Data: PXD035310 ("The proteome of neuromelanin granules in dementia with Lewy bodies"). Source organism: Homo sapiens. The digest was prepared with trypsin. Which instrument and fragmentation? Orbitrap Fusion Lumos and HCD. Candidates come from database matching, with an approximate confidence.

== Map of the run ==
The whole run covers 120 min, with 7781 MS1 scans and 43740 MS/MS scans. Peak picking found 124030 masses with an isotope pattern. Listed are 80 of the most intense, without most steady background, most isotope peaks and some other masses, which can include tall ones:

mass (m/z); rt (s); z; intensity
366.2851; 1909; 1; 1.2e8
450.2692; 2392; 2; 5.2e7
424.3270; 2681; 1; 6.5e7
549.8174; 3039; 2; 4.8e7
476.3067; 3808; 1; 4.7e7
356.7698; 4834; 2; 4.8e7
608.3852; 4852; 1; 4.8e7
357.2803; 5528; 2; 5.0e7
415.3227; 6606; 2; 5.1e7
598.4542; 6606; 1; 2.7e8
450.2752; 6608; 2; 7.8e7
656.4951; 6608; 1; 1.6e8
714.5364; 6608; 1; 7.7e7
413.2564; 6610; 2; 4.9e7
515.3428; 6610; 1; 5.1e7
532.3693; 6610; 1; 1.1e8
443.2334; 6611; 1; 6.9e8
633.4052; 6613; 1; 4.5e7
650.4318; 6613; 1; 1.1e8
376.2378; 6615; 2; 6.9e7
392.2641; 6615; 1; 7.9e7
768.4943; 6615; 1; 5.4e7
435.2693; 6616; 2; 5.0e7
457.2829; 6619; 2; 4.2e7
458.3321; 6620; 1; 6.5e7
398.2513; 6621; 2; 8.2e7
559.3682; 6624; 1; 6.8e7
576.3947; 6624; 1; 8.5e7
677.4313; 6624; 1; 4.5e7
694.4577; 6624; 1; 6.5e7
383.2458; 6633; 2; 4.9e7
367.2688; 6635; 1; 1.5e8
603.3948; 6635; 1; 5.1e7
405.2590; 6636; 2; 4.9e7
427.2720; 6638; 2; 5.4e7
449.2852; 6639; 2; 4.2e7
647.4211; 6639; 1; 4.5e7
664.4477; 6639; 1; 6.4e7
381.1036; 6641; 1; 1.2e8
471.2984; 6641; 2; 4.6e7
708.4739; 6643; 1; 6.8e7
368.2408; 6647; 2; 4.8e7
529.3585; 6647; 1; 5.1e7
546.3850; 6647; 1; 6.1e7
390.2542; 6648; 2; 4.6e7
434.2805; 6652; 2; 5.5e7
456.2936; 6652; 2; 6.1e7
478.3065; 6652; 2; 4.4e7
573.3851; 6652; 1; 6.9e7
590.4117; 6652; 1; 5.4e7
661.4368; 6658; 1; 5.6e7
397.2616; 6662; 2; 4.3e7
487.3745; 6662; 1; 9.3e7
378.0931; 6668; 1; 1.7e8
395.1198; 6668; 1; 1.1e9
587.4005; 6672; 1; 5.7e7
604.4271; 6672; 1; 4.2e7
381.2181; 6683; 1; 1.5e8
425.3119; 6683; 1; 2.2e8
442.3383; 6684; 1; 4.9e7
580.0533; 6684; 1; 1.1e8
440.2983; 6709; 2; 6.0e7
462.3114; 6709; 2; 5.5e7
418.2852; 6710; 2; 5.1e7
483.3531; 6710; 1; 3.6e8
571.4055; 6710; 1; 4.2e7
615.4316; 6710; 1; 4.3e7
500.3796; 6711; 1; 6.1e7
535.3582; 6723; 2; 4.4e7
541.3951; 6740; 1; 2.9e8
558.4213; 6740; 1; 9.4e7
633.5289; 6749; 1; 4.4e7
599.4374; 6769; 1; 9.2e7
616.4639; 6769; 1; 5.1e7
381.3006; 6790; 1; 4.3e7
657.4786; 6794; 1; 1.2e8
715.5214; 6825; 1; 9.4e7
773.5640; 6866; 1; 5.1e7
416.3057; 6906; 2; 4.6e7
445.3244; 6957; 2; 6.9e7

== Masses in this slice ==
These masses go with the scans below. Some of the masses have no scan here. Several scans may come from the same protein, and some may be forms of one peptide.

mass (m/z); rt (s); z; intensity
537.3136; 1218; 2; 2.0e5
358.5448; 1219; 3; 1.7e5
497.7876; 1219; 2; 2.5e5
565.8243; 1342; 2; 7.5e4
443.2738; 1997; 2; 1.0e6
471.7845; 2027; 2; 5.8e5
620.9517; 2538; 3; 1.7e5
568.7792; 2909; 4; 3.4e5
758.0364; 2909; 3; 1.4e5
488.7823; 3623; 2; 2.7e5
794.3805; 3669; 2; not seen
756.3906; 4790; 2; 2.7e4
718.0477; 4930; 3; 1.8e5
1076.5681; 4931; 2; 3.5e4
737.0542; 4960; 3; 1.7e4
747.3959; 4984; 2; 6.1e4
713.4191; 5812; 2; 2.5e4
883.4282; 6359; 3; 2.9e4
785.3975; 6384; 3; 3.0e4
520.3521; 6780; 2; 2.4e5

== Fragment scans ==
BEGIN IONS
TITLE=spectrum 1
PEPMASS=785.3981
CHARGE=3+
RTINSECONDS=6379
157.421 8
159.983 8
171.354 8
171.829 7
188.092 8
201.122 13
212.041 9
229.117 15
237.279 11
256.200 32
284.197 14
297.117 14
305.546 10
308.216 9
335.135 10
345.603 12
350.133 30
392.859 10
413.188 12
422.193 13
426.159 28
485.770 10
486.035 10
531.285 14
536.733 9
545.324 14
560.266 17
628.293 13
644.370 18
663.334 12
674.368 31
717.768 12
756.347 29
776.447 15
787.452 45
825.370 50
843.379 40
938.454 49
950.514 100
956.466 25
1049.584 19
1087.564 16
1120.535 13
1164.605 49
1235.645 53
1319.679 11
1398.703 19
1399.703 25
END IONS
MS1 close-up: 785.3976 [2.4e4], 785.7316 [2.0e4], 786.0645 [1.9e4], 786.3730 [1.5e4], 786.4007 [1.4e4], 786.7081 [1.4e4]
Possible identities:
* [Carbamidomethyl]-IINDDQSLYADVYLEDGLIK - toss-up, 60%
From: Dihydropyrimidinase-related protein 1 (CRMP1, Q14194), if the peptide is right
Identified fragments: int(SL) 201.122, a2 256.200, b2 284.197, int(YAD) 350.133, y5 545.324, b5 628.293, y6 674.368, b6 756.347, y7 787.452, b7-H2O 825.370, b7 843.379, b8-H2O 938.454, y8 950.514, b8 956.466, y9 1049.584, y10 1164.605, y11 1235.645, y12 1398.703, y12 isotope 1399.703

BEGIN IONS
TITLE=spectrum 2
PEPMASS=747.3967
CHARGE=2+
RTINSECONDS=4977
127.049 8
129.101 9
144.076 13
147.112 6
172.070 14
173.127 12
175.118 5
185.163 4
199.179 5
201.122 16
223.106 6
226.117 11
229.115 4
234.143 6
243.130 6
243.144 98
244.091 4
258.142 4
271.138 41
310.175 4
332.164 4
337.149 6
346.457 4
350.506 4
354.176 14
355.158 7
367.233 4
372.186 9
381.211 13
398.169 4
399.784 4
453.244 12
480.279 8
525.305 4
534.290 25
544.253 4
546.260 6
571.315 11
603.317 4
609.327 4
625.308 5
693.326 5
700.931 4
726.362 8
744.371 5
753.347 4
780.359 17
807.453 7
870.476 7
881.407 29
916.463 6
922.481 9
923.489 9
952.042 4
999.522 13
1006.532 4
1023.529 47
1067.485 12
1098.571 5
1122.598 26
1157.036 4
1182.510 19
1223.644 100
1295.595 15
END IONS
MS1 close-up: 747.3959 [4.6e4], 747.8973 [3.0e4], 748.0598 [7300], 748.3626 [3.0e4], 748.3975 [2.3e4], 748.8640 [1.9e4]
Possible identities:
* [Carbamidomethyl]-NVTVTDVDIVFSK - very likely, 85%
From: Tubulin polymerization-promoting protein (TPPP, O94811)
Identified fragments: y1-H2O 129.101, a1 144.076, y1 147.112, b1 172.070, int(VT-CO) 173.127, int(VT) 201.122, int(DI) 229.115, y2 234.143, a2 243.144, b2 271.138, b3-H2O 354.176, b3-NH3 355.158, b3 372.186, y3 381.211, b4-H2O 453.244, y4 480.279, y11-H2O++ 603.317, y7 807.453, y8 922.481, y8 isotope 923.489, y9 1023.529, y10 1122.598, y11 1223.644

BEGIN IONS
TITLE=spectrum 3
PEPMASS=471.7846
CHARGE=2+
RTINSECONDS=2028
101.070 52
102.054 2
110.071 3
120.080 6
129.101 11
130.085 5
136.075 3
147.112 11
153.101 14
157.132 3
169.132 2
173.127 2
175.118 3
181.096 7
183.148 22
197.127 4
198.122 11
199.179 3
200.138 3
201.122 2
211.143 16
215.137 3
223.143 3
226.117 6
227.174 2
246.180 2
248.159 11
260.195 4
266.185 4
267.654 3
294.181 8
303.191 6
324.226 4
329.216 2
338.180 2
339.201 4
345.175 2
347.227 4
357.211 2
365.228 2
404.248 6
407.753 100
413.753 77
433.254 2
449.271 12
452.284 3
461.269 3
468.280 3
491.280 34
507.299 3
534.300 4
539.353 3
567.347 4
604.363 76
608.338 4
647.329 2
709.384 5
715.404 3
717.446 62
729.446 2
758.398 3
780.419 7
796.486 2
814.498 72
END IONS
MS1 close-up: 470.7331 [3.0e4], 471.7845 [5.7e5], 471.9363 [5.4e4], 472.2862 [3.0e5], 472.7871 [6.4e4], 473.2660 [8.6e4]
Possible identities:
* [Carbamidomethyl]-APIISGVTK - very likely, 90%
From: Tubulin polymerization-promoting protein (TPPP, O94811)
Identified fragments: a1 101.070, y1-H2O 129.101, y1-NH3 130.085, y1 147.112, int(IS-CO) 173.127, int(PI-CO) 183.148, a2 198.122, int(II-CO) 199.179, int(IS) 201.122, int(PI) 211.143, b2 226.117, int(II) 227.174, y2 248.159, int(PII) 324.226, y3-H2O 329.216, b3 339.201, int(SGVT) 345.175, y3 347.227, int(ISGV) 357.211, y4 404.248, y8++ 407.753, b4 452.284, int(PIISG) 468.280, y5 491.280, int(PIISGV) 567.347, y6 604.363, y7 717.446, y8-H2O 796.486, y8 814.498

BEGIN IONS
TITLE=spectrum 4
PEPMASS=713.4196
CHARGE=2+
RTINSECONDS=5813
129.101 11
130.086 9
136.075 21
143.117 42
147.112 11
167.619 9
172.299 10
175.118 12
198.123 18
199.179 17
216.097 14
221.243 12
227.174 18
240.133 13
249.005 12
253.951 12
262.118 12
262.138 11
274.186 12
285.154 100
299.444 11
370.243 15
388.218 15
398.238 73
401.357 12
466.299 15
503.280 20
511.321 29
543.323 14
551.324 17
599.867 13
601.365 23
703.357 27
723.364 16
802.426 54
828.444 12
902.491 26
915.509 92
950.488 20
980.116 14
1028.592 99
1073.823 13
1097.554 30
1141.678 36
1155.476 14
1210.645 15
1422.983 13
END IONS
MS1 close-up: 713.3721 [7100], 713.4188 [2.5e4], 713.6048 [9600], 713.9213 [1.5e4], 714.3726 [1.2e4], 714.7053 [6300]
Possible identities:
* [Carbamidomethyl]-LNIIIVAEGAIDK - likely, 65%
From: ATP-dependent 6-phosphofructokinase, muscle type (PFKM, P08237), if the peptide is right
Identified fragments: y1-H2O 129.101, y1-NH3 130.086, a1 143.117, y1 147.112, int(II-CO) 199.179, int(II) 227.174, y2 262.138, b2 285.154, a3 370.243, b3 398.238, y5 503.280, b4 511.321, y7 703.357, y8 802.426, y9 915.509, y10 1028.592, y11 1141.678

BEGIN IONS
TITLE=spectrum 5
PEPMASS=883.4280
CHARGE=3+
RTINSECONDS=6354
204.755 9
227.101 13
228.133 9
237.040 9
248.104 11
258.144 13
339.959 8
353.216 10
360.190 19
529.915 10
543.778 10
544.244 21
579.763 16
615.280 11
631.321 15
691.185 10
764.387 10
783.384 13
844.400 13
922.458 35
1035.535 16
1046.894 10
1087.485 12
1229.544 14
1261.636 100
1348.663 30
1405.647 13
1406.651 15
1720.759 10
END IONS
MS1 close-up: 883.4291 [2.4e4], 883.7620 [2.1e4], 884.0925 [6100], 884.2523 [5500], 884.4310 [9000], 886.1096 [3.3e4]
Possible identities:
* [Carbamidomethyl]-LSLESEGAGEGAAASPELSALEEAFR - long shot, 35%
From: Tubulin polymerization-promoting protein (TPPP, O94811), if the peptide is right
Identified fragments: int(PE) 227.101, b2 258.144, b3-H2O 353.216, y11++ 631.321, y6 764.387, b8 844.400, y8 922.458, y9 1035.535, b11 1087.485, y11 1261.636, y12 1348.663

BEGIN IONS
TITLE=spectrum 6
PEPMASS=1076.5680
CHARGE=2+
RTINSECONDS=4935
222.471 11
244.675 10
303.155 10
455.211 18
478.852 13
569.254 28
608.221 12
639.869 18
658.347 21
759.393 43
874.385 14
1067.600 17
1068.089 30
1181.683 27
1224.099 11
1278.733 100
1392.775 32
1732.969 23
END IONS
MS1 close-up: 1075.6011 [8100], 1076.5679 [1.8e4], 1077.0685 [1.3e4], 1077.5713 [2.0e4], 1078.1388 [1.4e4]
Possible identities:
* AAYPDLENPPLLVTPSQQAK - very likely, 90%
From: Arginine--tRNA ligase, cytoplasmic (RARS1, P54136)
Identified fragments: int(PDLE) 455.211, int(PDLEN) 569.254, y12++ 639.869, y6 658.347, y7 759.393, b8 874.385, y10-NH3 1067.600, y11 1181.683, y12 1278.733, y13 1392.775

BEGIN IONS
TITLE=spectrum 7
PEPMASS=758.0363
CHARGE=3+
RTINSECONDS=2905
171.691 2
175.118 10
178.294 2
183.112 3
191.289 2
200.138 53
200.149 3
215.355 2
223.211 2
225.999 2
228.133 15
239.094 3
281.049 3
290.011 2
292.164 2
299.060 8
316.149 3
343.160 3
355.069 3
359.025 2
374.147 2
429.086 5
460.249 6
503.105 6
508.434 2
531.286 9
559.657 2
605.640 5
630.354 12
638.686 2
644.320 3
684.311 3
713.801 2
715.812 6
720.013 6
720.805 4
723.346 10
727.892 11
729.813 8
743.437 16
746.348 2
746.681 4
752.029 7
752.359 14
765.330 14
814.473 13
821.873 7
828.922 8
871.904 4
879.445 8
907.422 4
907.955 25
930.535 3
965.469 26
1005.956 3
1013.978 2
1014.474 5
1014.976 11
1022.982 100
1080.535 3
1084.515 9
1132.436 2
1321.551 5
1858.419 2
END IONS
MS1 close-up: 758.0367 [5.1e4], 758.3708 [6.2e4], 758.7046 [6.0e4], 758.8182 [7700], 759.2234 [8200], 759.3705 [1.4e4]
Possible identities:
* NIDDGTSDRPYSHALVAGIDR - near certain, 99%
From: Large ribosomal subunit protein eL27 (RPL27, P61353)
Identified fragments: y1 175.118, a2 200.138, b2 228.133, b3 343.160, y4 460.249, y5 531.286, y6 630.354, y20+++ 720.013, b13-H2O++ 720.805, y13++ 727.892, b13++ 729.813, y7 743.437, p-H2O+++ 752.029, p-NH3+++ 752.359, b14++ 765.330, y8 814.473, b15++ 821.873, y15++ 828.922, y16++ 879.445, y17++ 907.955, y18++ 965.469, y19-H2O++ 1013.978, y19-NH3++ 1014.474, y19-NH3++ isotope 1014.976, y19++ 1022.982, b12 1321.551

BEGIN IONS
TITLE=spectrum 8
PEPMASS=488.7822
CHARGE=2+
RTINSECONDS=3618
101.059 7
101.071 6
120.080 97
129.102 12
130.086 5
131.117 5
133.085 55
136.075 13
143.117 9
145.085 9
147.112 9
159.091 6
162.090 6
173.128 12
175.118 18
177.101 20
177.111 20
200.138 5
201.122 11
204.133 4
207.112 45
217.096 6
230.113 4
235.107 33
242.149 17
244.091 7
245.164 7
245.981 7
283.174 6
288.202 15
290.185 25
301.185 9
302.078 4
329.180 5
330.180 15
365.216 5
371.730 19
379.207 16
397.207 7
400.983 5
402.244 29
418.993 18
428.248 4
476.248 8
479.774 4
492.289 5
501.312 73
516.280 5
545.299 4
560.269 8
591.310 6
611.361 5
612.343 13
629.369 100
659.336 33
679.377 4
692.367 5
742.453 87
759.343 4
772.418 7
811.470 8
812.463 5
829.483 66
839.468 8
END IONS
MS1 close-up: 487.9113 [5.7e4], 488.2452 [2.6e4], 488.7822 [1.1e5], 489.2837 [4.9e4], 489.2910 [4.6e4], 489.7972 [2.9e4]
Possible identities:
* FSLQVNIR - near certain, 99%
From: Seipin (BSCL2, Q96G97)
Identified fragments: imm(Q) 101.071, imm(F) 120.080, int(SL-CO) 173.128, y1 175.118, int(SL) 201.122, a2 207.112, b2-H2O 217.096, b2 235.107, int(LQ) 242.149, y2 288.202, int(SLQ) 329.180, b3-H2O 330.180, y6++ 371.730, y3 402.244, int(SLQV) 428.248, b4 476.248, p-H2O++ 479.774, y4 501.312, y5-NH3 612.343, y5 629.369, y6 742.453, y7-H2O 811.470, y7-NH3 812.463, y7 829.483

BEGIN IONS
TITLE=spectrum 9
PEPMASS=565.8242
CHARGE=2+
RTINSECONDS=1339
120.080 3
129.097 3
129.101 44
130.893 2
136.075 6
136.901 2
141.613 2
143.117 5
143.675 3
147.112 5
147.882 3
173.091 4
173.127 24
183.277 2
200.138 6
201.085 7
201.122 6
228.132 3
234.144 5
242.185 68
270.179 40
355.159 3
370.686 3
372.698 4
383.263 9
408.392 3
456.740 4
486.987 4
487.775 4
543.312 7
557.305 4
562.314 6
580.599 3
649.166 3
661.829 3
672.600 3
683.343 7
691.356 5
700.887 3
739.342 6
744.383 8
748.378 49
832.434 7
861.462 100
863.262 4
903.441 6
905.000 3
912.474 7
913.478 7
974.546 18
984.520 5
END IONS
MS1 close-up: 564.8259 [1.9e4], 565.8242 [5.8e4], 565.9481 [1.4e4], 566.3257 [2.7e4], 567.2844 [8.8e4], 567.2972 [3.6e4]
Possible identities:
* [Carbamidomethyl]-VLLGETGKEK - likely, 80%
From: Small ribosomal subunit protein uS17 (RPS11, P62280), if the peptide is right
Identified fragments: a1 129.101, y1 147.112, a2 242.185, b2 270.179, b3 383.263, y9++ 487.775, p-NH3++ 557.305, y5 562.314, y6 691.356, y7 748.378, y8 861.462, y9 974.546, b9 984.520

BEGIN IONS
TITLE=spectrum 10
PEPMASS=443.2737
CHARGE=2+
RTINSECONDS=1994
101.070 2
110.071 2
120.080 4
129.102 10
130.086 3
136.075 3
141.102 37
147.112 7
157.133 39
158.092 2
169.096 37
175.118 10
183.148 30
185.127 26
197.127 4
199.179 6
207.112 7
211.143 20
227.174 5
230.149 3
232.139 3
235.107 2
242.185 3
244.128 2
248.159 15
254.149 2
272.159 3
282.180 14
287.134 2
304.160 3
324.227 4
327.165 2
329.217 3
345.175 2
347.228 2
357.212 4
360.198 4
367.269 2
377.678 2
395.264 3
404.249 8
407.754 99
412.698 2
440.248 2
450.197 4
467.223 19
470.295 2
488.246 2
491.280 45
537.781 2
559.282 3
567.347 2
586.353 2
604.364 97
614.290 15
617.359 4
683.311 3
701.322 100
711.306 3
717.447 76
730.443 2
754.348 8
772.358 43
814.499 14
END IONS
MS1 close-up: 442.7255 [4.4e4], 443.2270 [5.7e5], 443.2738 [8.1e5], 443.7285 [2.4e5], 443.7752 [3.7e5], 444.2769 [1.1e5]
Relative to scan 3, the neutral mass is about 57.02 Da lighter. Recurring here: scan 3's y2, y3, y4, y5, y6, y7, y8 and y8++. Moved by the same mass: scan 3's b2 to 169.096, b3 to 282.180, b4 to 395.264.
Possible identities:
* APIISGVTK - near certain, 99%
From: Tubulin polymerization-promoting protein (TPPP, O94811)
Identified fragments: y1-H2O 129.102, y1-NH3 130.086, a2 141.102, y1 147.112, b2 169.096, int(PI-CO) 183.148, int(II-CO) 199.179, int(PI) 211.143, int(II) 227.174, y2-H2O 230.149, int(SGV) 244.128, y2 248.159, b3 282.180, int(PII) 324.227, y3-H2O 329.217, int(SGVT) 345.175, y3 347.228, int(ISGV) 357.212, a4 367.269, b4 395.264, y4 404.249, y8++ 407.754, y5 491.280, int(PIISGV) 567.347, y6-H2O 586.353, y6 604.364, y7 717.447, y8 814.499

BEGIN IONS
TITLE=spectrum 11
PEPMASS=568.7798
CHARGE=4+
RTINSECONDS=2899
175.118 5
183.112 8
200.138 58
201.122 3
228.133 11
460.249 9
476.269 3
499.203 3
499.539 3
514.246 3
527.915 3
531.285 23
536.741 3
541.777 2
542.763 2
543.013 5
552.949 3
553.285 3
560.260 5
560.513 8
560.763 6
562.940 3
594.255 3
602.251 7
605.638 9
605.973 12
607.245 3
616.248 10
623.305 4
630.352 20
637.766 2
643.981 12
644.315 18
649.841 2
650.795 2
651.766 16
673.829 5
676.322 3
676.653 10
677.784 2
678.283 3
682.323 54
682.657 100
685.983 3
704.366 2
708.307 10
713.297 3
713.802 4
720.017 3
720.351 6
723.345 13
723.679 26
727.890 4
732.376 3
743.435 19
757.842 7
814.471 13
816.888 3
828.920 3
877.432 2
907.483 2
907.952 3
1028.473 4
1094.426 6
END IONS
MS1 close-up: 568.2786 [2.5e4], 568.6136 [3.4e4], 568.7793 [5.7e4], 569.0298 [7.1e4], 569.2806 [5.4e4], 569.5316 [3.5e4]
Same neutral mass as scan 7, in a different charge state and at about the same time. Shared peaks include scan 7's y5, y6, y7, y8, y13++, y15++, y17++ and y20+++.
Possible identities:
* NIDDGTSDRPYSHALVAGIDR - near certain, 99%
From: Large ribosomal subunit protein eL27 (RPL27, P61353)
Identified fragments: y1 175.118, a2 200.138, b2 228.133, y4 460.249, y9++ 476.269, y5 531.285, y15+++ 552.949, y15+++ isotope 553.285, y17+++ 605.638, y17+++ isotope 605.973, b6 616.248, y6 630.352, y18+++ 643.981, y18+++ isotope 644.315, y12++ 649.841, y19+++ 682.323, y19+++ isotope 682.657, y20+++ 720.017, y20+++ isotope 720.351, y13++ 727.890, y7 743.435, y8 814.471, y15++ 828.920, y17++ 907.952

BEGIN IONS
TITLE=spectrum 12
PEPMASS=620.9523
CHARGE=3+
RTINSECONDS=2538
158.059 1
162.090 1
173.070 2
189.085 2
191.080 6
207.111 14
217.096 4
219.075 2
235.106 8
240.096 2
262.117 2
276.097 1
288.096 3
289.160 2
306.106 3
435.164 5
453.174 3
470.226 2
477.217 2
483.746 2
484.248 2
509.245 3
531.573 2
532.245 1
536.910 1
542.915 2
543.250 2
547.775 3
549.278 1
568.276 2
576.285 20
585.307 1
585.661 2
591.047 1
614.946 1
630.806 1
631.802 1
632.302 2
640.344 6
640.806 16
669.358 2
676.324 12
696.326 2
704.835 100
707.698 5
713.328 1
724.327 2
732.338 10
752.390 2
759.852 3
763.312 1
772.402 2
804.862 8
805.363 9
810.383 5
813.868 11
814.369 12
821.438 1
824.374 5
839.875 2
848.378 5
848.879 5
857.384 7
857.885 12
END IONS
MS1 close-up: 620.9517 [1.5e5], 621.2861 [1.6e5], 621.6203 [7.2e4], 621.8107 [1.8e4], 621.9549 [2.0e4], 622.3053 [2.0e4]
Possible identities:
* FSW[Dioxidation]GAEGQRPGFGYGGR - very likely, 90%
From: Myelin basic protein (MBP, P02686)
Identified fragments: a2 207.111, b2-H2O 217.096, b2 235.106, int(GFG) 262.117, int(W[Dioxidation]G) 276.097, int(SW[Dioxidation]-H2O) 288.096, y3 289.160, int(SW[Dioxidation]) 306.106, b3-H2O 435.164, b3 453.174, y14+++ 470.226, y9++ 483.746, y9++ isotope 484.248, y5 509.245, y15+++ 542.915, y15+++ isotope 543.250, y10++ 547.775, y11++ 576.285, p-H2O+++ 614.946, y12-H2O++ 631.802, y12-H2O++ isotope 632.302, y12++ 640.806, y13++ 676.324, y14-NH3++ 696.326, y14++ 704.835, y7 713.328, y15-H2O++ 804.862, y15-H2O++ isotope 805.363, y8 810.383, y15++ 813.868, y15++ isotope 814.369, y16-H2O++ 848.378, y16-H2O++ isotope 848.879, y16++ 857.384, y16++ isotope 857.885

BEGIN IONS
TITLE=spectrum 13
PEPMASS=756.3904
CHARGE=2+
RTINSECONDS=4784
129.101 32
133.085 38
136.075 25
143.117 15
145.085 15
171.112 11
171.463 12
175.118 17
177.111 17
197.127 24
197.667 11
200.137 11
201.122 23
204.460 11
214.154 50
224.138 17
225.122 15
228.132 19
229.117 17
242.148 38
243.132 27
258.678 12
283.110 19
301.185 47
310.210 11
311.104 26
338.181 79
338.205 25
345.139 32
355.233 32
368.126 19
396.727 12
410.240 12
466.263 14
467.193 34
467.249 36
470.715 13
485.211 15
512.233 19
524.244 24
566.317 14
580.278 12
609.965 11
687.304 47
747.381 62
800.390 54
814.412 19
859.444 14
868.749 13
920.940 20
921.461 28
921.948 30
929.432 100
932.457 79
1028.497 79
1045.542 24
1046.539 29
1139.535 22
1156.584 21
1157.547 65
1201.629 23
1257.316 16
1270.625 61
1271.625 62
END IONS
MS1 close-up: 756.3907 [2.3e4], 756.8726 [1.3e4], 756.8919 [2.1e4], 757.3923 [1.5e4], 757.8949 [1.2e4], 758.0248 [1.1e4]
Possible identities:
* QLLEVELYADYR - near certain, 99%
From: Seipin (BSCL2, Q96G97)
Identified fragments: imm(Y) 136.075, y1 175.118, int(EV-CO) 201.122, a2 214.154, b2-H2O 224.138, b2-NH3 225.122, int(EV) 229.117, b2 242.148, int(LE) 243.132, y2 338.181, b3-NH3 338.205, b3 355.233, b4-H2O 466.263, b4-NH3 467.249, y4 524.244, b5-NH3 566.317, y5 687.304, p-H2O++ 747.381, y6 800.390, y7 929.432, y8 1028.497, y9-H2O 1139.535, b10-H2O 1156.584, y9 1157.547, y10 1270.625, y10 isotope 1271.625

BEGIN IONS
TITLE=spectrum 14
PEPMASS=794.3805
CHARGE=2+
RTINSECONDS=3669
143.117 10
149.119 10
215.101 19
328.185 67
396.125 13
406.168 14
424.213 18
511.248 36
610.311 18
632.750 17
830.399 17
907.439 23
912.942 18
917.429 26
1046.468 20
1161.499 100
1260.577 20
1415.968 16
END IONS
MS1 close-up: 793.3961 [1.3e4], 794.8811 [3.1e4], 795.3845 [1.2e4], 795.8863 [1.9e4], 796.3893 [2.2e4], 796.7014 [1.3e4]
Possible identities: none found

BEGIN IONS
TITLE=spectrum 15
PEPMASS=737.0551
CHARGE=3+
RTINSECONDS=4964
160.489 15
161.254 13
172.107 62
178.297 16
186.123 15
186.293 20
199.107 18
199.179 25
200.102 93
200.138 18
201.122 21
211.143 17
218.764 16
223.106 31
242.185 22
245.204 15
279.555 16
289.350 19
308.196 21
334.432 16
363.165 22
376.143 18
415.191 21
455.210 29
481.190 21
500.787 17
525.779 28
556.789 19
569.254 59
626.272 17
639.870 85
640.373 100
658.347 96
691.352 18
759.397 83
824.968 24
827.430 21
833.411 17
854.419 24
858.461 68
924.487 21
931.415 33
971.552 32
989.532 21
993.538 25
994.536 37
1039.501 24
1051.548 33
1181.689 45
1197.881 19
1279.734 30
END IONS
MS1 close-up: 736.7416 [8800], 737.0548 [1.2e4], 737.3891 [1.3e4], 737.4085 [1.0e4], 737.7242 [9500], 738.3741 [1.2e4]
Possible identities:
* [Carbamidomethyl]-AAYPDLENPPLLVTPSQQAK - long shot, 35%
From: Arginine--tRNA ligase, cytoplasmic (RARS1, P54136), if the peptide is right
Identified fragments: a2 172.107, int(TP) 199.107, b2 200.102, y2-H2O 200.138, y2-NH3 201.122, int(PL) 211.143, int(PPL) 308.196, b3 363.165, int(SQQA) 415.191, int(PDLE) 455.210, int(PDLEN) 569.254, y12++ 639.870, y12++ isotope 640.373, y6 658.347, y7 759.397, y8 858.461, b8 931.415, y9 971.552, y11 1181.689

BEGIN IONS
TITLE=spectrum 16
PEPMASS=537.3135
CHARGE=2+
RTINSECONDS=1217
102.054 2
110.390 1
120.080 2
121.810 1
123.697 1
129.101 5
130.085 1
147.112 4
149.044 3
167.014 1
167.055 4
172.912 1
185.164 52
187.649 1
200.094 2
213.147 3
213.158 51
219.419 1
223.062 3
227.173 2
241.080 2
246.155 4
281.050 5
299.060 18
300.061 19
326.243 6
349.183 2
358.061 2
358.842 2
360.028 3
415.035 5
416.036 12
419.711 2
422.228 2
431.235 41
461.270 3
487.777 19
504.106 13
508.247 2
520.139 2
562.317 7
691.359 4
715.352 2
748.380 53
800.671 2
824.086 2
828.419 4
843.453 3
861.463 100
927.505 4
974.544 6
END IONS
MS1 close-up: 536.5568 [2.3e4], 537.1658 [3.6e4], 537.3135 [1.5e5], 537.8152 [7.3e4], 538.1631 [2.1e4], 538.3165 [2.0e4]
Possible identities:
* VLLGETGKEK - near certain, 99%
From: Small ribosomal subunit protein uS17 (RPS11, P62280)
Identified fragments: imm(E) 102.054, y1-H2O 129.101, y1-NH3 130.085, y1 147.112, a2 185.164, b2 213.158, int(LL) 227.173, b3 326.243, y8-H2O++ 422.228, y8++ 431.235, y4 461.270, y9++ 487.777, y5 562.317, y6 691.359, y7 748.380, y8-H2O 843.453, y8 861.463, b9 927.505, y9 974.544

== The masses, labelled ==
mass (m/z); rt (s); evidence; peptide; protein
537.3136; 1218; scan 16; VLLGETGKEK; RPS11
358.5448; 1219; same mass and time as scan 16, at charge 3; VLLGETGKEK; RPS11
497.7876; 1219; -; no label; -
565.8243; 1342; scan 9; [Carbamidomethyl]-VLLGETGKEK (uncertain); RPS11, if the peptide is right
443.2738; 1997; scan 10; APIISGVTK; TPPP
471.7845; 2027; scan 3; [Carbamidomethyl]-APIISGVTK; TPPP
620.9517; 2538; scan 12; FSW[Dioxidation]GAEGQRPGFGYGGR; MBP
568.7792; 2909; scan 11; NIDDGTSDRPYSHALVAGIDR; RPL27
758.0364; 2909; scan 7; NIDDGTSDRPYSHALVAGIDR; RPL27
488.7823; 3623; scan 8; FSLQVNIR; BSCL2
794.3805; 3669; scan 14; no label; -
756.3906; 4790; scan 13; QLLEVELYADYR; BSCL2
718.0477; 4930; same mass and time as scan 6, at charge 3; AAYPDLENPPLLVTPSQQAK; RARS1
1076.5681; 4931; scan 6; AAYPDLENPPLLVTPSQQAK; RARS1
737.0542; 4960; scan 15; [Carbamidomethyl]-AAYPDLENPPLLVTPSQQAK (only a guess); RARS1, if the peptide is right
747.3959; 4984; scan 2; [Carbamidomethyl]-NVTVTDVDIVFSK; TPPP
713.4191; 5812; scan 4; [Carbamidomethyl]-LNIIIVAEGAIDK (uncertain); PFKM, if the peptide is right
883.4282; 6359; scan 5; [Carbamidomethyl]-LSLESEGAGEGAAASPELSALEEAFR (only a guess); TPPP, if the peptide is right
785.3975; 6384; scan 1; [Carbamidomethyl]-IINDDQSLYADVYLEDGLIK (uncertain); CRMP1, if the peptide is right
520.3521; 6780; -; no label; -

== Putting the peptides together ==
- Scans 2, 3 and 10: 2 peptides of Tubulin polymerization-promoting protein (TPPP, O94811). These scans cover residues 90-102 and 148-156 of its 219 residues. Scan 5 may belong here too.
- Scans 8 and 13: 2 peptides of Seipin (BSCL2, Q96G97). These scans cover residues 177-188 and 268-275 of its 398 residues.